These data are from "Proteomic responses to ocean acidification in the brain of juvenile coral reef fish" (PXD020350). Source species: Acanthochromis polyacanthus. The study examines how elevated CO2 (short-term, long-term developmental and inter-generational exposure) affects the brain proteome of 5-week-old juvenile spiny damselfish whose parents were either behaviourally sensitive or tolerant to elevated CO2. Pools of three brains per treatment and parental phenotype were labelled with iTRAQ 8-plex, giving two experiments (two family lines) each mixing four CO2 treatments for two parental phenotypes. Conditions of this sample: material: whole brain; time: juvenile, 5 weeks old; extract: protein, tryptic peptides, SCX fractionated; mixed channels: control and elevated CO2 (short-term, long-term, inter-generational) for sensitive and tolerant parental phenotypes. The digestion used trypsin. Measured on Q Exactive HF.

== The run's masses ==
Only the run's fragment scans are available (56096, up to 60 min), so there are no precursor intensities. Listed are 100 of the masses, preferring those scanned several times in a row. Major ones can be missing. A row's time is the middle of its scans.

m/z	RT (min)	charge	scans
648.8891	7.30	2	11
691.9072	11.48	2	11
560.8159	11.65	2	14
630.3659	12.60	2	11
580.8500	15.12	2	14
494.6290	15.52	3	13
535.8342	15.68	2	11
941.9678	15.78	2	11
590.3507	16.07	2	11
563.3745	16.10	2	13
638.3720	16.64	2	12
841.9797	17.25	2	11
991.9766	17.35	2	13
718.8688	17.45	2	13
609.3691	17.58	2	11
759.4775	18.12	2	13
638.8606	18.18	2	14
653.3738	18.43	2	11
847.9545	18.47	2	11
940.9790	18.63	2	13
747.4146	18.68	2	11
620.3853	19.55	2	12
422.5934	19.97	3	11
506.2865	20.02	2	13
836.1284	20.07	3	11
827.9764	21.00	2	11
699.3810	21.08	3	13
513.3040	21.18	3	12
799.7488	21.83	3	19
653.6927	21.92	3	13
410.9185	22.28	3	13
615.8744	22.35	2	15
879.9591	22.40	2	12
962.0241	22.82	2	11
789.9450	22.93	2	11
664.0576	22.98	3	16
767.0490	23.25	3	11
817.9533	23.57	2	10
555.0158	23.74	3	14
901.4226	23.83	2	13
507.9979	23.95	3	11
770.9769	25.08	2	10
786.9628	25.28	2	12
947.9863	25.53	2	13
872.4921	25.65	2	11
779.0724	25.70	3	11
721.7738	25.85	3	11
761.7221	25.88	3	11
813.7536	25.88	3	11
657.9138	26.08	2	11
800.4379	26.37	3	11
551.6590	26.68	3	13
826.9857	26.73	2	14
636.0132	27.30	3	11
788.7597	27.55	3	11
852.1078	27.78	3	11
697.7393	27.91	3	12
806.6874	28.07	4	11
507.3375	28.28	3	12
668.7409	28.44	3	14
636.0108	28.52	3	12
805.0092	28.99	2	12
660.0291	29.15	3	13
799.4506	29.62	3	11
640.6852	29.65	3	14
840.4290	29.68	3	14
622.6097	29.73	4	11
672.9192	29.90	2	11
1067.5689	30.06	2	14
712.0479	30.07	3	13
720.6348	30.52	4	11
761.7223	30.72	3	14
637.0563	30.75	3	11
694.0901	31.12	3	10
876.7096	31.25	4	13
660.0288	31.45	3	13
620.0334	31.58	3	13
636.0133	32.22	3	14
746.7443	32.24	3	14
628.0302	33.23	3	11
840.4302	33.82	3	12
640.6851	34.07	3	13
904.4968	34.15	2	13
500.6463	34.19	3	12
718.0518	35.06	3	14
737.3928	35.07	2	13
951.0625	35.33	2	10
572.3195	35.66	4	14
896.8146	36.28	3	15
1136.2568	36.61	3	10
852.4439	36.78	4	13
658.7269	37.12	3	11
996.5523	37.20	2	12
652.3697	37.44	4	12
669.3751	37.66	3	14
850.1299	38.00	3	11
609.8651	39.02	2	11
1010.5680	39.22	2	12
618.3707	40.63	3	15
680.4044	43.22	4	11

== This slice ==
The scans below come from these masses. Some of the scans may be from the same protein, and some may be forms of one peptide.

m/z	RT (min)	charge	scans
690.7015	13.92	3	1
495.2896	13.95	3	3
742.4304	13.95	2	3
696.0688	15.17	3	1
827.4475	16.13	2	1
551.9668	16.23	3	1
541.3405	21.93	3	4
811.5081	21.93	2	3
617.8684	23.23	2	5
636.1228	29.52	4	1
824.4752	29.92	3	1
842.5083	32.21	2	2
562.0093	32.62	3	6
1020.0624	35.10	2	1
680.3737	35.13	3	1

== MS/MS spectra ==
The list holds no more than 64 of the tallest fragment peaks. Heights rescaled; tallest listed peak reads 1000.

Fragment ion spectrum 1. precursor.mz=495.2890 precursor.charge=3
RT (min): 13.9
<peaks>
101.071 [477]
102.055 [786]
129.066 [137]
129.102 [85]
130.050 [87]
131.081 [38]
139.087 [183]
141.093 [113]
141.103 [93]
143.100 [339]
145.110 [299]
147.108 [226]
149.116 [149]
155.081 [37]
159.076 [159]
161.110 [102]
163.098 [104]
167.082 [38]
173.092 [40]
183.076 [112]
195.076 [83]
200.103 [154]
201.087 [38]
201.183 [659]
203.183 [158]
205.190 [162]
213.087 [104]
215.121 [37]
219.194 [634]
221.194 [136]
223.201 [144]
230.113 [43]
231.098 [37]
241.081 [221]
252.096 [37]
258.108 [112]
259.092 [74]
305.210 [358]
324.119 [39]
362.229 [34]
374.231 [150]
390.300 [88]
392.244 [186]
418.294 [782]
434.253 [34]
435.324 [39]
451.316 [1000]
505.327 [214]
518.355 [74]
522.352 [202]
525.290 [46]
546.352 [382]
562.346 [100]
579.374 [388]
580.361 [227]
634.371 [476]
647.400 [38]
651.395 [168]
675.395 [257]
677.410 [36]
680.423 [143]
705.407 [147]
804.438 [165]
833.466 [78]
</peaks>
Best hit: [iTRAQ8plex]-LQEETGAK[iTRAQ8plex], probability 0.99
Protein: KH domain-containing, RNA-binding, signal transduction-associated protein 1 (A0A3Q1GA28)
Peak identities:
ion	m/z
immonium Q	101.071
immonium E	102.055
internal-TGA	230.113
intact tag	305.210
a1	390.300
b1	418.294
y1	451.316
y2-NH3	505.327
a2	518.355
y2	522.352
b2	546.352
y3-NH3	562.346
y3	579.374
a3	647.400
b3	675.395
y4	680.423
b4	804.438

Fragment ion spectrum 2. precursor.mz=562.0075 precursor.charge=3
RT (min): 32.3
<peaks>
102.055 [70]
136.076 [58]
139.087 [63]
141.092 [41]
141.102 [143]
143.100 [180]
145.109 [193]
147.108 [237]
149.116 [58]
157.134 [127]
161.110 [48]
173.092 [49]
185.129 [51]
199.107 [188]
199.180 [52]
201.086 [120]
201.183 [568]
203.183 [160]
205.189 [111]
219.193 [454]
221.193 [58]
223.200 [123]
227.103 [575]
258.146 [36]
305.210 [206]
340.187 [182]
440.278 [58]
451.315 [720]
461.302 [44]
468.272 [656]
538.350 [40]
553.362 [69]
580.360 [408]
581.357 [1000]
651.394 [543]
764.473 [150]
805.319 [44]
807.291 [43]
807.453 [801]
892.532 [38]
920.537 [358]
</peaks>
Best hit: [iTRAQ8plex]-YLPELLAEK[iTRAQ8plex], probability 0.99
Protein: KH domain-containing, RNA-binding, signal transduction-associated protein 1 (A0A3Q1GA28)
Peak identities:
ion	m/z
immonium E	102.055
immonium Y	136.076
internal-LA-CO	157.134
internal-AE-CO	173.092
internal-LA	185.129
internal-PE-CO	199.107
internal-AE	201.086
internal-PE	227.103
intact tag	305.210
internal-LPE	340.187
a1	440.278
y1	451.315
b1	468.272
a2	553.362
y2	580.360
b2	581.357
y3	651.394
y4	764.473
b4	807.453
b5	920.537

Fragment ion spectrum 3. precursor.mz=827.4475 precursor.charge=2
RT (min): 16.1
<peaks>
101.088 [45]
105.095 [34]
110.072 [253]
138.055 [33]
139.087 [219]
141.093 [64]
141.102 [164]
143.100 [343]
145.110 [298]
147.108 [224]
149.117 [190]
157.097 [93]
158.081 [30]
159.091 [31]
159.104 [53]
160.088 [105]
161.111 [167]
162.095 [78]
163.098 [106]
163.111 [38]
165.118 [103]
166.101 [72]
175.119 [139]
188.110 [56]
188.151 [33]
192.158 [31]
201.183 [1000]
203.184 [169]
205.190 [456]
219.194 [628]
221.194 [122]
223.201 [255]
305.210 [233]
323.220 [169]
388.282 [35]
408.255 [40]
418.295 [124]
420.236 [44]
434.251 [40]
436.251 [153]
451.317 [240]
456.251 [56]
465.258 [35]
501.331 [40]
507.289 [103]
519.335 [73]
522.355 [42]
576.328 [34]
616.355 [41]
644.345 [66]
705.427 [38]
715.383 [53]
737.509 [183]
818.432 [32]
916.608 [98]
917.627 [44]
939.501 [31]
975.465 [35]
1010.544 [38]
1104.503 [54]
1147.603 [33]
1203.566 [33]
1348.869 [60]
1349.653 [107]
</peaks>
Best hit: [iTRAQ8plex]-MAHAMEEVK[iTRAQ8plex], probability 0.99
Protein: KH domain-containing, RNA-binding, signal transduction-associated protein 1 (A0A3Q1GA28)
Peak identities:
ion	m/z
immonium H	110.072
intact tag	305.210
a1	408.255
b1	436.251
y1	451.317
b2	507.289
a3	616.355
b3	644.345
b4	715.383
parent-H2O(2+)	818.432
y5	939.501
b6	975.465
y6	1010.544
b7	1104.503
y7	1147.603
b8	1203.566

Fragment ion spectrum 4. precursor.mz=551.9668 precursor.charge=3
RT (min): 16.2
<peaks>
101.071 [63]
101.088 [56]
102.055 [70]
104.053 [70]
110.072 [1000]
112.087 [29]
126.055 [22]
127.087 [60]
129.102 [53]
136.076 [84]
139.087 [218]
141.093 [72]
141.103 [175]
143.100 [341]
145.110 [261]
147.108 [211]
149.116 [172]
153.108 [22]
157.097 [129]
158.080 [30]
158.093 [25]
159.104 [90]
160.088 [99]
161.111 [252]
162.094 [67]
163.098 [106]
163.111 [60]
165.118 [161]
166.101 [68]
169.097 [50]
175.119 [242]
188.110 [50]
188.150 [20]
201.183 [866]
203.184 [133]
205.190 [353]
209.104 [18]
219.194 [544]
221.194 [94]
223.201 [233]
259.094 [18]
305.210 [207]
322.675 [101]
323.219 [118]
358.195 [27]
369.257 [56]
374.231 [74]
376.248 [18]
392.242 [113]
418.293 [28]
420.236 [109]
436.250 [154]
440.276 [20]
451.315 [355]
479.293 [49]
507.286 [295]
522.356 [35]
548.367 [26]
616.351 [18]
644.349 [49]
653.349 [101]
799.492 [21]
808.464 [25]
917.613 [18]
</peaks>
The same neutral mass as scan 3, at another charge and at about the same time. Shared peaks include scan 3's b1, b2, b3 and y1.
Best hit: [iTRAQ8plex]-MAHAMEEVK[iTRAQ8plex], probability 0.98
Protein: KH domain-containing, RNA-binding, signal transduction-associated protein 1 (A0A3Q1GA28)
Peak identities:
ion	m/z
immonium E	102.055
immonium M	104.053
immonium H	110.072
intact tag	305.210
b3(2+)	322.675
b4(2+)	358.195
b1	436.250
y1	451.315
a2	479.293
b2	507.286
a3	616.351
b3	644.349
y4	808.464

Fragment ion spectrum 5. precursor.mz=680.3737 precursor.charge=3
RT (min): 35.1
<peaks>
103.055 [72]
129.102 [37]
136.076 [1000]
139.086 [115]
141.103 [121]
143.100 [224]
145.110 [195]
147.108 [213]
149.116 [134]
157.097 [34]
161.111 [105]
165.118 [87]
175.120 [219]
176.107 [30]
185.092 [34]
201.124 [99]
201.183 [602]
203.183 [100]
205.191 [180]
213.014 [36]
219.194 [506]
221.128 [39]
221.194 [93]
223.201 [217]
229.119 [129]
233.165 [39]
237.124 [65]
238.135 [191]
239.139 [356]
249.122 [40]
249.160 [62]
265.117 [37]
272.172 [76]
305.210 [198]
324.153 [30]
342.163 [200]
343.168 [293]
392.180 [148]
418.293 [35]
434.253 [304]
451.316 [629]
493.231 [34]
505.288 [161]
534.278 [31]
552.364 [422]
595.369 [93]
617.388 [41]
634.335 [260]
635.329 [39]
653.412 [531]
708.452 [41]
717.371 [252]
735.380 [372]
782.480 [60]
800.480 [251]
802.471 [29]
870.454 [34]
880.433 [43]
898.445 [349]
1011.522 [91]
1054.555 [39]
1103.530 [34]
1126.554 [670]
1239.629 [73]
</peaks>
Best hit: [iTRAQ8plex]-EAETYLDLFTTK[iTRAQ8plex], probability 0.99
Protein: a variant or close relative of KH domain-containing, RNA-binding, signal transduction-associated protein 1 (A0A3Q1GA28)
Peak identities:
ion	m/z
immonium Y	136.076
internal-LD-CO	201.124
internal-FT-CO	221.128
internal-LD	229.119
internal-TY-CO	237.124
internal-FT	249.122
internal-TY	265.117
intact tag	305.210
internal-YLD	392.180
b1	434.253
y1	451.316
internal-TYLD	493.231
b2	505.288
y2	552.364
b3	634.335
y3	653.412
b4-H2O	717.371
b4	735.380
y4	800.480
a5	870.454
b5-H2O	880.433
b5	898.445
b6	1011.522
b7	1126.554
b8	1239.629

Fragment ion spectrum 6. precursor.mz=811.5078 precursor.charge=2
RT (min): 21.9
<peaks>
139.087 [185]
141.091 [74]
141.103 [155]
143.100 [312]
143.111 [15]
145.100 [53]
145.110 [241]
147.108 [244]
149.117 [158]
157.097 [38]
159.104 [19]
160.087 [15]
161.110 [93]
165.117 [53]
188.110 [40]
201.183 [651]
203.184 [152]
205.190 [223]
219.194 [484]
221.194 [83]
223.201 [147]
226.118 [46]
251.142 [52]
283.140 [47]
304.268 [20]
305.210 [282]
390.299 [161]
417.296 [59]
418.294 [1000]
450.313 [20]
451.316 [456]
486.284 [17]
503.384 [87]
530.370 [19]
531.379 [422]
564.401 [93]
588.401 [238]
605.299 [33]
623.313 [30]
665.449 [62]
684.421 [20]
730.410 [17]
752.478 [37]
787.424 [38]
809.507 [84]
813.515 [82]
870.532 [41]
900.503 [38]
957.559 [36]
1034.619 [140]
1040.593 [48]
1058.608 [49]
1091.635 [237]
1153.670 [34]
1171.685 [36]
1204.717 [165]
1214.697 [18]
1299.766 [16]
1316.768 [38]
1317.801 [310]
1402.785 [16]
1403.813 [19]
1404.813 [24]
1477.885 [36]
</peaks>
Best hit: [iTRAQ8plex]-LLGPQGSTIK[iTRAQ8plex], probability 0.99
Protein: KH domain-containing, RNA-binding, signal transduction-associated protein 1 (A0A3Q1GA28)
Peak identities:
ion	m/z
internal-PQ	226.118
internal-GPQ	283.140
intact tag	305.210
a1	390.299
b1	418.294
y1	451.316
a2	503.384
b2	531.379
y2	564.401
b3	588.401
y3	665.449
y4	752.478
y5	809.507
b5	813.515
b6	870.532
b7	957.559
y7	1034.619
b8-H2O	1040.593
b8	1058.608
y8	1091.635
b9-H2O	1153.670
b9	1171.685
y9	1204.717

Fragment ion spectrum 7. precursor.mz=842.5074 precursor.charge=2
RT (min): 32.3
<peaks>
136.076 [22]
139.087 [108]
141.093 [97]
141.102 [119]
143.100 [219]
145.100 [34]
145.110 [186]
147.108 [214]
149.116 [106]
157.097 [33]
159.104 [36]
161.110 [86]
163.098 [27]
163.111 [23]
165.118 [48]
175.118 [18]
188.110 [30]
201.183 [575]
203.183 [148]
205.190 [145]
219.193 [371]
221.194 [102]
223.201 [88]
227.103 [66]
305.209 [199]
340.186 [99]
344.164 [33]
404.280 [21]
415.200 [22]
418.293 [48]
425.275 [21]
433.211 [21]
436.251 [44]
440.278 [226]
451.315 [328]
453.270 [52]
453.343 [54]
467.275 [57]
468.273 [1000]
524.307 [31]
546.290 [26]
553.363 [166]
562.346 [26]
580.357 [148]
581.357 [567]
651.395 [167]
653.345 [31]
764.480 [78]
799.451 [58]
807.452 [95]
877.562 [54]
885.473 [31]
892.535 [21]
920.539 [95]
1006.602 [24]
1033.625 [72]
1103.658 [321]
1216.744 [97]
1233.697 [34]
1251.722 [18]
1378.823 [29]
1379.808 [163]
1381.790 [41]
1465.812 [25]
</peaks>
The same neutral mass as scan 2, at another charge and at about the same time. Recurring here: that scan's b1, b2, b4, b5, y1, y2, y3 and y4.
Best hit: [iTRAQ8plex]-YLPELLAEK[iTRAQ8plex], probability 0.99
Protein: KH domain-containing, RNA-binding, signal transduction-associated protein 1 (A0A3Q1GA28)
Peak identities:
ion	m/z
immonium Y	136.076
internal-PE	227.103
intact tag	305.209
internal-LPE	340.186
a1	440.278
y1	451.315
internal-LPEL	453.270
b1	468.273
internal-PELLA	524.307
a2	553.363
y2-H2O	562.346
y2	580.357
b2	581.357
y3	651.395
internal-PELLAE	653.345
y4	764.480
b4	807.452
y5	877.562
a5	892.535
b5	920.539
y6	1006.602
b6	1033.625
y7	1103.658
y8	1216.744
b8	1233.697

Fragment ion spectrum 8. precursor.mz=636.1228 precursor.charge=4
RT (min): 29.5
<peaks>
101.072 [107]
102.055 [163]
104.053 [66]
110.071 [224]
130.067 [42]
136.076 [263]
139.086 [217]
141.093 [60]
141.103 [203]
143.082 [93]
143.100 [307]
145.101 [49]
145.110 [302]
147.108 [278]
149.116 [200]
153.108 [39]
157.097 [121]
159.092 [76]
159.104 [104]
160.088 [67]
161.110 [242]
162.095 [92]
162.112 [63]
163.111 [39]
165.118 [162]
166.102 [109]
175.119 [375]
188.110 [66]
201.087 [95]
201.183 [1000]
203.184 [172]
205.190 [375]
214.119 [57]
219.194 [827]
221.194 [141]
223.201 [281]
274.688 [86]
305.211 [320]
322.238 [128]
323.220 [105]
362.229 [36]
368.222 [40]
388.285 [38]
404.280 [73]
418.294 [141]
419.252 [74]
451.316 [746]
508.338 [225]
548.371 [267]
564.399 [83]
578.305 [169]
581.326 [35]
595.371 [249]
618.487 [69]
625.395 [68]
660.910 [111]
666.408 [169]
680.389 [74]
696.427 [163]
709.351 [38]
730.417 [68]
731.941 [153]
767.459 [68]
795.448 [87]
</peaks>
Best hit: [iTRAQ8plex]-LK[iTRAQ8plex]ADAAAAAAAAAAEASGK[iTRAQ8plex], probability 0.99
Protein: Large ribosomal subunit protein uL11 (A0A3Q1G7P8)
Peak identities:
ion	m/z
immonium E	102.055
intact tag	305.211
b1	418.294
y1	451.316
y2	508.338
y3	595.371
b7(2+)	625.395
b8(2+)	660.910
y4	666.408
b9(2+)	696.427
b10(2+)	731.941
b11(2+)	767.459
y5	795.448

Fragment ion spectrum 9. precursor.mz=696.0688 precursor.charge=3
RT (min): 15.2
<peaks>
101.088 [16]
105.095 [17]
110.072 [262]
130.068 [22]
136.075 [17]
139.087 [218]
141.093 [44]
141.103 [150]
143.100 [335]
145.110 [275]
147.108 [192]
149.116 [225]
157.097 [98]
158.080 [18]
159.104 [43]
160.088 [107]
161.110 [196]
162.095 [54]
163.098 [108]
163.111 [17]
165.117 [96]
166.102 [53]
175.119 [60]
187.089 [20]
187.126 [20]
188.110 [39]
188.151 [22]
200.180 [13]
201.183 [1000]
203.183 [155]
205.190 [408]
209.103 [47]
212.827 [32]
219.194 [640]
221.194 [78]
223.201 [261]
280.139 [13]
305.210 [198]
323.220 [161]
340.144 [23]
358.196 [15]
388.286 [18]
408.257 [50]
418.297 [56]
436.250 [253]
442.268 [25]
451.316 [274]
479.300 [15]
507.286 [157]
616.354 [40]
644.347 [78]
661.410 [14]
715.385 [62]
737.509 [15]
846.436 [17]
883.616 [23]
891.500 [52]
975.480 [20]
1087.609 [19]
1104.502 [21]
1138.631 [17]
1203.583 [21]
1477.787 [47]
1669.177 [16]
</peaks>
Compared with scan 3, this peptide measures about 432.30 Da heavier. Recurring here: that scan's b1, b2, b3, b4, b6, b7, b8 and y1.
Best hit: [iTRAQ8plex]-MAHAMEEVK[iTRAQ8plex]K[iTRAQ8plex], probability 0.99
Protein: KH domain-containing, RNA-binding, signal transduction-associated protein 1 (A0A3Q1GA28)
Peak identities:
ion	m/z
immonium H	110.072
intact tag	305.210
b4(2+)	358.196
a1	408.257
b1	436.250
y1	451.316
a2	479.300
b2	507.286
a3	616.354
b3	644.347
b4	715.385
b5	846.436
y2	883.616
b6	975.480
b7	1104.502
b8	1203.583

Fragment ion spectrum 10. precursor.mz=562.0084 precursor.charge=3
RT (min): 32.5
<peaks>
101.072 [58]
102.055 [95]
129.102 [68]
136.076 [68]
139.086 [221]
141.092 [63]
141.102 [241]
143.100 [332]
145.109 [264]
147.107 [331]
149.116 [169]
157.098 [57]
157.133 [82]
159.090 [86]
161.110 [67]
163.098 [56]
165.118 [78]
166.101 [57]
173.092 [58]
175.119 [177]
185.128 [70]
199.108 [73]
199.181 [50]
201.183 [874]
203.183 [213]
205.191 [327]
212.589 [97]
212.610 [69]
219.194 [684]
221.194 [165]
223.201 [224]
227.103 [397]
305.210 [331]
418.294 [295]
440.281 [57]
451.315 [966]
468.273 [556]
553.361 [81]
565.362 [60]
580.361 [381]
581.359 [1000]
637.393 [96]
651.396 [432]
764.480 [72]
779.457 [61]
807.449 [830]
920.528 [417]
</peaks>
Same precursor as scan 2 and at about the same time. The peaks in common include scan 2's b1, b2, b4, b5, y1, y2, y3 and y4.
Best hit: [iTRAQ8plex]-YLPELLAEK[iTRAQ8plex], probability 0.99
Protein: KH domain-containing, RNA-binding, signal transduction-associated protein 1 (A0A3Q1GA28)
Peak identities:
ion	m/z
immonium E	102.055
immonium Y	136.076
internal-LA-CO	157.133
internal-LA	185.128
internal-PE-CO	199.108
internal-PE	227.103
intact tag	305.210
a1	440.281
y1	451.315
b1	468.273
a2	553.361
y2	580.361
b2	581.359
y3	651.396
y4	764.480
a4	779.457
b4	807.449
b5	920.528

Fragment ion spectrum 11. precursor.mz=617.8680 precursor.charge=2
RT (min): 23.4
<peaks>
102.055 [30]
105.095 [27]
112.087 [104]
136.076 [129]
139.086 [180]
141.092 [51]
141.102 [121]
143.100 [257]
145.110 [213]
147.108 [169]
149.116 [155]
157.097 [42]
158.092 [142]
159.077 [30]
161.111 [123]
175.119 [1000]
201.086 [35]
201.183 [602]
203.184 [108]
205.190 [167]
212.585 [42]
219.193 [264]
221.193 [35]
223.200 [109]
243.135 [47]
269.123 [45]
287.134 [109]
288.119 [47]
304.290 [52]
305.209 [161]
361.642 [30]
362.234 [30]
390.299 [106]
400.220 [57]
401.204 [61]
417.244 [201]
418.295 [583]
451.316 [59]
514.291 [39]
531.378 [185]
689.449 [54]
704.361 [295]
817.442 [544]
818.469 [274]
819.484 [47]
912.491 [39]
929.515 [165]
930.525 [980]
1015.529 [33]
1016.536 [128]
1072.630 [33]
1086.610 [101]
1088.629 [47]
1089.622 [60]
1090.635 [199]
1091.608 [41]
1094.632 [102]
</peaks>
Best hit: [iTRAQ8plex]-LISAEIER, probability 0.95
Protein: KH domain-containing, RNA-binding, signal transduction-associated protein 1 (A0A3Q1GA28)
Peak identities:
ion	m/z
immonium E	102.055
immonium R-NH3	112.087
y1-NH3	158.092
y1	175.119
y2-NH3	287.134
internal-SAE	288.119
intact tag	305.209
a1	390.299
y3-NH3	400.220
internal-ISAE	401.204
y3	417.244
b1	418.295
b2	531.378
b4	689.449
y6	704.361
y7	817.442

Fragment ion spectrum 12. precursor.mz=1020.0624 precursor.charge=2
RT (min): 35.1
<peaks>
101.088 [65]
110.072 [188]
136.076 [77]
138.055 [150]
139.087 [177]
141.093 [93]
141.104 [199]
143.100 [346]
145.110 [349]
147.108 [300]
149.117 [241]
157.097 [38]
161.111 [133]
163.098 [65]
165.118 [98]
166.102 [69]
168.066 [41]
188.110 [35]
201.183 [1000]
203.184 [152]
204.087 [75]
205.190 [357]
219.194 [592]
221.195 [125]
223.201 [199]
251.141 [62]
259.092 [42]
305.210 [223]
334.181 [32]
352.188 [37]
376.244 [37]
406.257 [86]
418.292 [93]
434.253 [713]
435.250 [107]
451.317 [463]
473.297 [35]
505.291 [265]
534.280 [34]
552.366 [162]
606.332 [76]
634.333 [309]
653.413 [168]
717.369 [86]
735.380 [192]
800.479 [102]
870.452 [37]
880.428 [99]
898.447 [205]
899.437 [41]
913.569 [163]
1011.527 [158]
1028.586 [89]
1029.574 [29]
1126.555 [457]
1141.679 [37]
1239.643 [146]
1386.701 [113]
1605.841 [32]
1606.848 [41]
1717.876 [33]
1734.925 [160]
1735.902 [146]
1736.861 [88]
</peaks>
The same neutral mass as scan 5, in a different charge state and at about the same time. The peaks in common include that scan's b5, b6, b7, b8, y1, y2, y3 and y4.
Best hit: [iTRAQ8plex]-EAETYLDLFTTK[iTRAQ8plex], probability 0.99
Protein: a variant or close relative of KH domain-containing, RNA-binding, signal transduction-associated protein 1 (A0A3Q1GA28)
Peak identities:
ion	m/z
immonium Y	136.076
intact tag	305.210
a1	406.257
b1	434.253
y1	451.317
b2	505.291
y2	552.366
a3	606.332
b3	634.333
y3	653.413
b4-H2O	717.369
b4	735.380
y4	800.479
a5	870.452
b5-H2O	880.428
b5	898.447
y5	913.569
b6	1011.527
y6	1028.586
b7	1126.555
y7	1141.679
b8	1239.643
b9	1386.701
y11	1605.841
y11+i	1606.848

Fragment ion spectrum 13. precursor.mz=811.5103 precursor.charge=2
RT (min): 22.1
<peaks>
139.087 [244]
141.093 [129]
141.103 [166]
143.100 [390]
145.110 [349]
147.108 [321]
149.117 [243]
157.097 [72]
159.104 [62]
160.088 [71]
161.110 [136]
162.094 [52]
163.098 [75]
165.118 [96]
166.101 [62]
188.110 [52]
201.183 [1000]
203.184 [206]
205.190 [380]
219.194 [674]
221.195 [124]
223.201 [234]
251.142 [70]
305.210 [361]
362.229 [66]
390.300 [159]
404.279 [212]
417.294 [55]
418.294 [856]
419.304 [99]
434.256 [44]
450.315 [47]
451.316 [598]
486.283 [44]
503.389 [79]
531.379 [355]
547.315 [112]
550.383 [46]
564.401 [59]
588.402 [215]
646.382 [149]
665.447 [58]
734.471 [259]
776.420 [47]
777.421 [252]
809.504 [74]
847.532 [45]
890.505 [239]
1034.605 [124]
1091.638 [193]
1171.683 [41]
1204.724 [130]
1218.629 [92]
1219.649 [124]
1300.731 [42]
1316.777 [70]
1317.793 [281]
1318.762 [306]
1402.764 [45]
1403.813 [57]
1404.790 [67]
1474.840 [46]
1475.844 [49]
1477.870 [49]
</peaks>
The same precursor as scan 6 and at about the same time. The peaks in common include scan 6's b9, y1, y2, y3, y5, y7, y8 and y9.
Best hit: [iTRAQ8plex]-LLGPQGSTIK[iTRAQ8plex], probability 0.99
Protein: KH domain-containing, RNA-binding, signal transduction-associated protein 1 (A0A3Q1GA28)
Peak identities:
ion	m/z
intact tag	305.210
a1	390.300
b1	418.294
y1	451.316
a2	503.389
b2	531.379
y2	564.401
b3	588.402
y3	665.447
y4-H2O	734.471
y5	809.504
y7	1034.605
y8	1091.638
b9	1171.683
y9	1204.724

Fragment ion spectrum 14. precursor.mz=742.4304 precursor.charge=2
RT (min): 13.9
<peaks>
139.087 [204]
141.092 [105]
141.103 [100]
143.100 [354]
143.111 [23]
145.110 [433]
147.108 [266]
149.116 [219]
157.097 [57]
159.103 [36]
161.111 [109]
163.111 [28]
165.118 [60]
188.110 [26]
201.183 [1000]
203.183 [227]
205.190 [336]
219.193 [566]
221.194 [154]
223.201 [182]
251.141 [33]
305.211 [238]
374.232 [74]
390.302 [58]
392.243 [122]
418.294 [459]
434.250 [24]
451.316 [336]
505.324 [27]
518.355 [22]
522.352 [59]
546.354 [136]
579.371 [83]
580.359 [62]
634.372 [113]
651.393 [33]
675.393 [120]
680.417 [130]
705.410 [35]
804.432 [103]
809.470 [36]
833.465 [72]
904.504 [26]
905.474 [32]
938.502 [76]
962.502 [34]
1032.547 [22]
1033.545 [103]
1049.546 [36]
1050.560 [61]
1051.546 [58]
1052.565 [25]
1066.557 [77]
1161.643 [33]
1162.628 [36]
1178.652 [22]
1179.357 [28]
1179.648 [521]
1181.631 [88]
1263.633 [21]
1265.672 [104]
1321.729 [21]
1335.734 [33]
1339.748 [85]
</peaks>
Same neutral mass as scan 1, at another charge and at about the same time. The peaks in common include that scan's b1, b2, b3, b4, y1, y2, y3 and y4.
Best hit: [iTRAQ8plex]-LQEETGAK[iTRAQ8plex], probability 0.99
Protein: KH domain-containing, RNA-binding, signal transduction-associated protein 1 (A0A3Q1GA28)
Peak identities:
ion	m/z
intact tag	305.211
a1	390.302
b1	418.294
y1	451.316
y2-NH3	505.324
a2	518.355
y2	522.352
b2	546.354
y3	579.371
b3	675.393
y4	680.417
b4	804.432
y5	809.470
b5	905.474
y6	938.502
b6	962.502
b7	1033.545
y7-NH3	1049.546
y7	1066.557

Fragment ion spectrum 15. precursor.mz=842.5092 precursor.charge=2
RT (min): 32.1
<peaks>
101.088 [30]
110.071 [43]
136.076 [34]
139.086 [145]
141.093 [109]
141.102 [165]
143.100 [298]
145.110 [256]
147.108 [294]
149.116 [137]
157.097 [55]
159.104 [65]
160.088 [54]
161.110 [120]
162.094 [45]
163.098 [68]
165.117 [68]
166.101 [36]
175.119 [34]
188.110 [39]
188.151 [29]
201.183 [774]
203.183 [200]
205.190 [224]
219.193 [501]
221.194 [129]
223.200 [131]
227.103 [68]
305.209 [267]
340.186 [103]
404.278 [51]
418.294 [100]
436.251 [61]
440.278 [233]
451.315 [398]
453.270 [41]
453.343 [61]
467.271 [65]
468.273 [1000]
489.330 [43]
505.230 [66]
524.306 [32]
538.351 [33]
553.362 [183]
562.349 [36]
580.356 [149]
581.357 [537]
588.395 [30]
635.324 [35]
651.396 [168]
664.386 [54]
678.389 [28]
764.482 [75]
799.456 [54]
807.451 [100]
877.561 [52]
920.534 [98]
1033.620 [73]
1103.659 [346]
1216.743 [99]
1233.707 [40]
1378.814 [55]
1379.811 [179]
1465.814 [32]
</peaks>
The same neutral mass as scan 10, in a different charge state and at about the same time. Recurring here: that scan's b1, b2, b4, b5, y1, y2, y3 and y4.
Best hit: [iTRAQ8plex]-YLPELLAEK[iTRAQ8plex], probability 0.99
Protein: KH domain-containing, RNA-binding, signal transduction-associated protein 1 (A0A3Q1GA28)
Peak identities:
ion	m/z
immonium Y	136.076
intact tag	305.209
internal-LPE	340.186
a1	440.278
y1	451.315
internal-LPEL	453.270
b1	468.273
internal-PELLA	524.306
a2	553.362
y2-H2O	562.349
y2	580.356
b2	581.357
y3	651.396
y4	764.482
b4	807.451
y5	877.561
b5	920.534
b6	1033.620
y7	1103.659
y8	1216.743
b8	1233.707

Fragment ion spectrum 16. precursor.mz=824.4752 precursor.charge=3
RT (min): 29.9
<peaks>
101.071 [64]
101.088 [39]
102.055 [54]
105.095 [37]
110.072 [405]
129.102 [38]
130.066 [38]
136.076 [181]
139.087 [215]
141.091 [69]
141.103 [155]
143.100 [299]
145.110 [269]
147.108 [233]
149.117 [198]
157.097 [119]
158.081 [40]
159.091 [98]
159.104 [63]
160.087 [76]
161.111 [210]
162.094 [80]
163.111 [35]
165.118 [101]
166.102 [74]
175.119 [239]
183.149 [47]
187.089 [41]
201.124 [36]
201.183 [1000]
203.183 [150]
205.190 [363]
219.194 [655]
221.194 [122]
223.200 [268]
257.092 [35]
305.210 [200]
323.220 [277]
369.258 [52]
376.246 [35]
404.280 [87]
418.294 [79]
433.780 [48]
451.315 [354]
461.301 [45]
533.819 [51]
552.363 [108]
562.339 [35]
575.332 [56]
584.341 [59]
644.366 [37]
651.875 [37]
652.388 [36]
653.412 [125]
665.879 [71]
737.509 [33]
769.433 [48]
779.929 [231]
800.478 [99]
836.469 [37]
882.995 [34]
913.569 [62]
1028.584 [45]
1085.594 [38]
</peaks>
Relative to scan 12, the neutral mass is about 432.29 Da heavier. The peaks in common include scan 12's y1, y2, y3, y4, y5 and y6.
Best hit: [iTRAQ8plex]-K[iTRAQ8plex]EAETYLDLFTTK[iTRAQ8plex], probability 0.99
Protein: a variant or close relative of KH domain-containing, RNA-binding, signal transduction-associated protein 1 (A0A3Q1GA28)
Peak identities:
ion	m/z
immonium E	102.055
immonium Y	136.076
intact tag	305.210
b1(2+)	369.258
b2(2+)	433.780
y1	451.315
b4(2+)	533.819
y2	552.363
y7-H2O(2+)	562.339
b5-H2O(2+)	575.332
b5(2+)	584.341
y3	653.412
b6(2+)	665.879
b1	737.509
b8(2+)	779.929
y4	800.478
b9(2+)	836.469
y5	913.569
y6	1028.584

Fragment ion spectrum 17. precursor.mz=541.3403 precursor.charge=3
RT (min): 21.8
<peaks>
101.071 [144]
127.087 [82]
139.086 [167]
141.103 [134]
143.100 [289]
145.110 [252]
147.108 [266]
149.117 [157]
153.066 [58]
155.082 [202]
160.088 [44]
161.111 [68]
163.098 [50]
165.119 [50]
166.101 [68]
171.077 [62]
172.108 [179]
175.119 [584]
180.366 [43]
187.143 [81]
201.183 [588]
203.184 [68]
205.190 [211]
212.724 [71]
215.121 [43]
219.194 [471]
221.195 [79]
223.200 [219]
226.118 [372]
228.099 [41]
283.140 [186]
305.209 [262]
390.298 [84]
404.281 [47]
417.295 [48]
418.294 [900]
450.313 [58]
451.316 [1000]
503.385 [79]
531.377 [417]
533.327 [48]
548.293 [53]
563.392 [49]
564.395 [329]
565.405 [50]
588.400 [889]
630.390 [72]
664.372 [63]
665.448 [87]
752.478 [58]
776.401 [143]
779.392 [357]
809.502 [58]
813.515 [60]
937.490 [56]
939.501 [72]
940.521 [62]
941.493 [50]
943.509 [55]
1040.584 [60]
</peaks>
The same neutral mass as scan 6, at another charge and at about the same time. Recurring here: that scan's b2, b3, b5, y1, y2, y3, y4 and y5.
Best hit: [iTRAQ8plex]-LLGPQGSTIK[iTRAQ8plex], probability 0.99
Protein: KH domain-containing, RNA-binding, signal transduction-associated protein 1 (A0A3Q1GA28)
Peak identities:
ion	m/z
immonium Q	101.071
internal-GPQ	283.140
intact tag	305.209
a1	390.298
b1	418.294
y1	451.316
a2	503.385
b2	531.377
y2	564.395
b3	588.400
y3	665.448
y4	752.478
y5	809.502
b5	813.515

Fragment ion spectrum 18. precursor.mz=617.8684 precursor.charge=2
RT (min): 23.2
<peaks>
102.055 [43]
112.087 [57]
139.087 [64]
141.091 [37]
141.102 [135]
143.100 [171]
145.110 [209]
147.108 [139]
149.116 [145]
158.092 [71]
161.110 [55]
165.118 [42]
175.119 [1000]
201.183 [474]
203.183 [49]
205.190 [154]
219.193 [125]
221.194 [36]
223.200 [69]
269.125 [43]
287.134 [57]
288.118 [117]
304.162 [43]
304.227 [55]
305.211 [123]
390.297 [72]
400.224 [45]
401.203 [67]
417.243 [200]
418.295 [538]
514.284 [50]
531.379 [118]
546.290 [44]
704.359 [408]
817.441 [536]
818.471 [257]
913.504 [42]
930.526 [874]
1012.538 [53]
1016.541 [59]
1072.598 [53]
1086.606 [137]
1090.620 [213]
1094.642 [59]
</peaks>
Same precursor as scan 11 and at about the same time. Recurring here: scan 11's b1, b2, y1, y3, y6 and y7.
Best hit: [iTRAQ8plex]-LISAEIER, probability 0.99
Protein: KH domain-containing, RNA-binding, signal transduction-associated protein 1 (A0A3Q1GA28)
Peak identities:
ion	m/z
immonium E	102.055
immonium R-NH3	112.087
y1-NH3	158.092
y1	175.119
y2-NH3	287.134
internal-SAE	288.118
y2	304.162
intact tag	305.211
a1	390.297
y3-NH3	400.224
internal-ISAE	401.203
y3	417.243
b1	418.295
b2	531.379
y4	546.290
y6	704.359
y7	817.441

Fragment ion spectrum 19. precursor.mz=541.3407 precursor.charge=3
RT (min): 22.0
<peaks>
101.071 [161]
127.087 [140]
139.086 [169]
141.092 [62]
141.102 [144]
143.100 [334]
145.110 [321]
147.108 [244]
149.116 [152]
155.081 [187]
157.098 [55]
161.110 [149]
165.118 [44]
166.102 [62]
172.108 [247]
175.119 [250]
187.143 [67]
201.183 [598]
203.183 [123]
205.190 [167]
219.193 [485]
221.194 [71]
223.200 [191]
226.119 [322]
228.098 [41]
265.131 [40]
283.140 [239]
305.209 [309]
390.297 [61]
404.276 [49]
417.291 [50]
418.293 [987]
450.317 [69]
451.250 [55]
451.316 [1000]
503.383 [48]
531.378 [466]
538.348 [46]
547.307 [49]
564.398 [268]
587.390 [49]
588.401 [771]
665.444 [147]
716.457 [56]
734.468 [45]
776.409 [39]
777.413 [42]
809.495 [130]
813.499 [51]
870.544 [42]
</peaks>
Same neutral mass as scan 6, in a different charge state and at about the same time. The peaks in common include scan 6's b1, b2, b3, b5, y1, y2, y3 and y5.
Best hit: [iTRAQ8plex]-LLGPQGSTIK[iTRAQ8plex], probability 0.99
Protein: KH domain-containing, RNA-binding, signal transduction-associated protein 1 (A0A3Q1GA28)
Peak identities:
ion	m/z
immonium Q	101.071
internal-GP-CO	127.087
internal-GP	155.081
internal-PQ	226.119
internal-GPQ	283.140
intact tag	305.209
a1	390.297
b1	418.293
y1	451.316
a2	503.383
b2	531.378
y2	564.398
b3	588.401
y3	665.444
y4-H2O	734.468
y5	809.495
b5	813.499

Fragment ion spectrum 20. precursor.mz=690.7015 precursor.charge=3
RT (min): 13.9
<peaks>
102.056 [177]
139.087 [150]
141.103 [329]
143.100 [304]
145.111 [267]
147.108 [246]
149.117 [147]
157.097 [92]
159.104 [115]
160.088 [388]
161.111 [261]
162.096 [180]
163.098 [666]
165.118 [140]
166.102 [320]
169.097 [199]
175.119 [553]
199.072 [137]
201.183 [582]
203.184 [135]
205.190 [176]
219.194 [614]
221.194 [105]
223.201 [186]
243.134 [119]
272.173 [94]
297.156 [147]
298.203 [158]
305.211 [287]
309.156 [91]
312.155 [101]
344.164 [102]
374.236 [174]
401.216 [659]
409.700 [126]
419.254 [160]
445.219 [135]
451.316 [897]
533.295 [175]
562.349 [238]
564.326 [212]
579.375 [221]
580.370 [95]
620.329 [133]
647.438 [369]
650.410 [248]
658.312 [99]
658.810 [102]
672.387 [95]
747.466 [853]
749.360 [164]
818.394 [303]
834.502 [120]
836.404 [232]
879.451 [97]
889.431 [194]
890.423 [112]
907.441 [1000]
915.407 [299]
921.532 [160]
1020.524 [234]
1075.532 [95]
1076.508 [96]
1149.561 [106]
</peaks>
Best hit: [iTRAQ8plex]-NNSESAIESSPAQK[iTRAQ8plex], probability 0.99
Protein: KH domain-containing, RNA-binding, signal transduction-associated protein 1 (A0A3Q1GA28)
Peak identities:
ion	m/z
immonium E	102.056
internal-PAQ	297.156
intact tag	305.211
y4(2+)	374.236
b1	419.254
y1	451.316
b2	533.295
y2-NH3	562.349
y2	579.375
b3	620.329
y3	650.410
y4	747.466
b5-H2O	818.394
y5	834.502
b5	836.404
a6	879.451
b6-H2O	889.431
b6	907.441
y6	921.532
b7	1020.524
b8	1149.561

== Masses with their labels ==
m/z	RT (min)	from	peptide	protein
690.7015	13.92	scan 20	[iTRAQ8plex]-NNSESAIESSPAQK[iTRAQ8plex]	KH domain-containing, RNA-binding, signal transduction-associated protein 1 (A0A3Q1GA28)
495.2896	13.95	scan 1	[iTRAQ8plex]-LQEETGAK[iTRAQ8plex]	KH domain-containing, RNA-binding, signal transduction-associated protein 1 (A0A3Q1GA28)
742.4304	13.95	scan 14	[iTRAQ8plex]-LQEETGAK[iTRAQ8plex]	KH domain-containing, RNA-binding, signal transduction-associated protein 1 (A0A3Q1GA28)
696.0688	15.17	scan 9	[iTRAQ8plex]-MAHAMEEVK[iTRAQ8plex]K[iTRAQ8plex]	KH domain-containing, RNA-binding, signal transduction-associated protein 1 (A0A3Q1GA28)
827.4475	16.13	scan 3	[iTRAQ8plex]-MAHAMEEVK[iTRAQ8plex]	KH domain-containing, RNA-binding, signal transduction-associated protein 1 (A0A3Q1GA28)
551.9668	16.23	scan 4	[iTRAQ8plex]-MAHAMEEVK[iTRAQ8plex]	KH domain-containing, RNA-binding, signal transduction-associated protein 1 (A0A3Q1GA28)
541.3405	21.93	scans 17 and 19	[iTRAQ8plex]-LLGPQGSTIK[iTRAQ8plex]	KH domain-containing, RNA-binding, signal transduction-associated protein 1 (A0A3Q1GA28)
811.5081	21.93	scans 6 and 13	[iTRAQ8plex]-LLGPQGSTIK[iTRAQ8plex]	KH domain-containing, RNA-binding, signal transduction-associated protein 1 (A0A3Q1GA28)
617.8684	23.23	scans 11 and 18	[iTRAQ8plex]-LISAEIER	KH domain-containing, RNA-binding, signal transduction-associated protein 1 (A0A3Q1GA28)
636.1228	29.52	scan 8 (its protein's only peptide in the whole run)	[iTRAQ8plex]-LK[iTRAQ8plex]ADAAAAAAAAAAEASGK[iTRAQ8plex]	Large ribosomal subunit protein uL11 (A0A3Q1G7P8) (rests on one peptide)
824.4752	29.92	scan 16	[iTRAQ8plex]-K[iTRAQ8plex]EAETYLDLFTTK[iTRAQ8plex]	a variant or close relative of KH domain-containing, RNA-binding, signal transduction-associated protein 1 (A0A3Q1GA28)
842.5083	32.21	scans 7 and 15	[iTRAQ8plex]-YLPELLAEK[iTRAQ8plex]	KH domain-containing, RNA-binding, signal transduction-associated protein 1 (A0A3Q1GA28)
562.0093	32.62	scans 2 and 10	[iTRAQ8plex]-YLPELLAEK[iTRAQ8plex]	KH domain-containing, RNA-binding, signal transduction-associated protein 1 (A0A3Q1GA28)
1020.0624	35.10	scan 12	[iTRAQ8plex]-EAETYLDLFTTK[iTRAQ8plex]	a variant or close relative of KH domain-containing, RNA-binding, signal transduction-associated protein 1 (A0A3Q1GA28)
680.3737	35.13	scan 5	[iTRAQ8plex]-EAETYLDLFTTK[iTRAQ8plex]	a variant or close relative of KH domain-containing, RNA-binding, signal transduction-associated protein 1 (A0A3Q1GA28)

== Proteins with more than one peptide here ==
- Scans 1, 2, 3, 4, 5, 6, 7, 9, 10, 11, 12, 13, 14, 15, 16, 17, 18, 19 and 20: 9 peptides of KH domain-containing, RNA-binding, signal transduction-associated protein 1 (A0A3Q1GA28) or of its close relatives.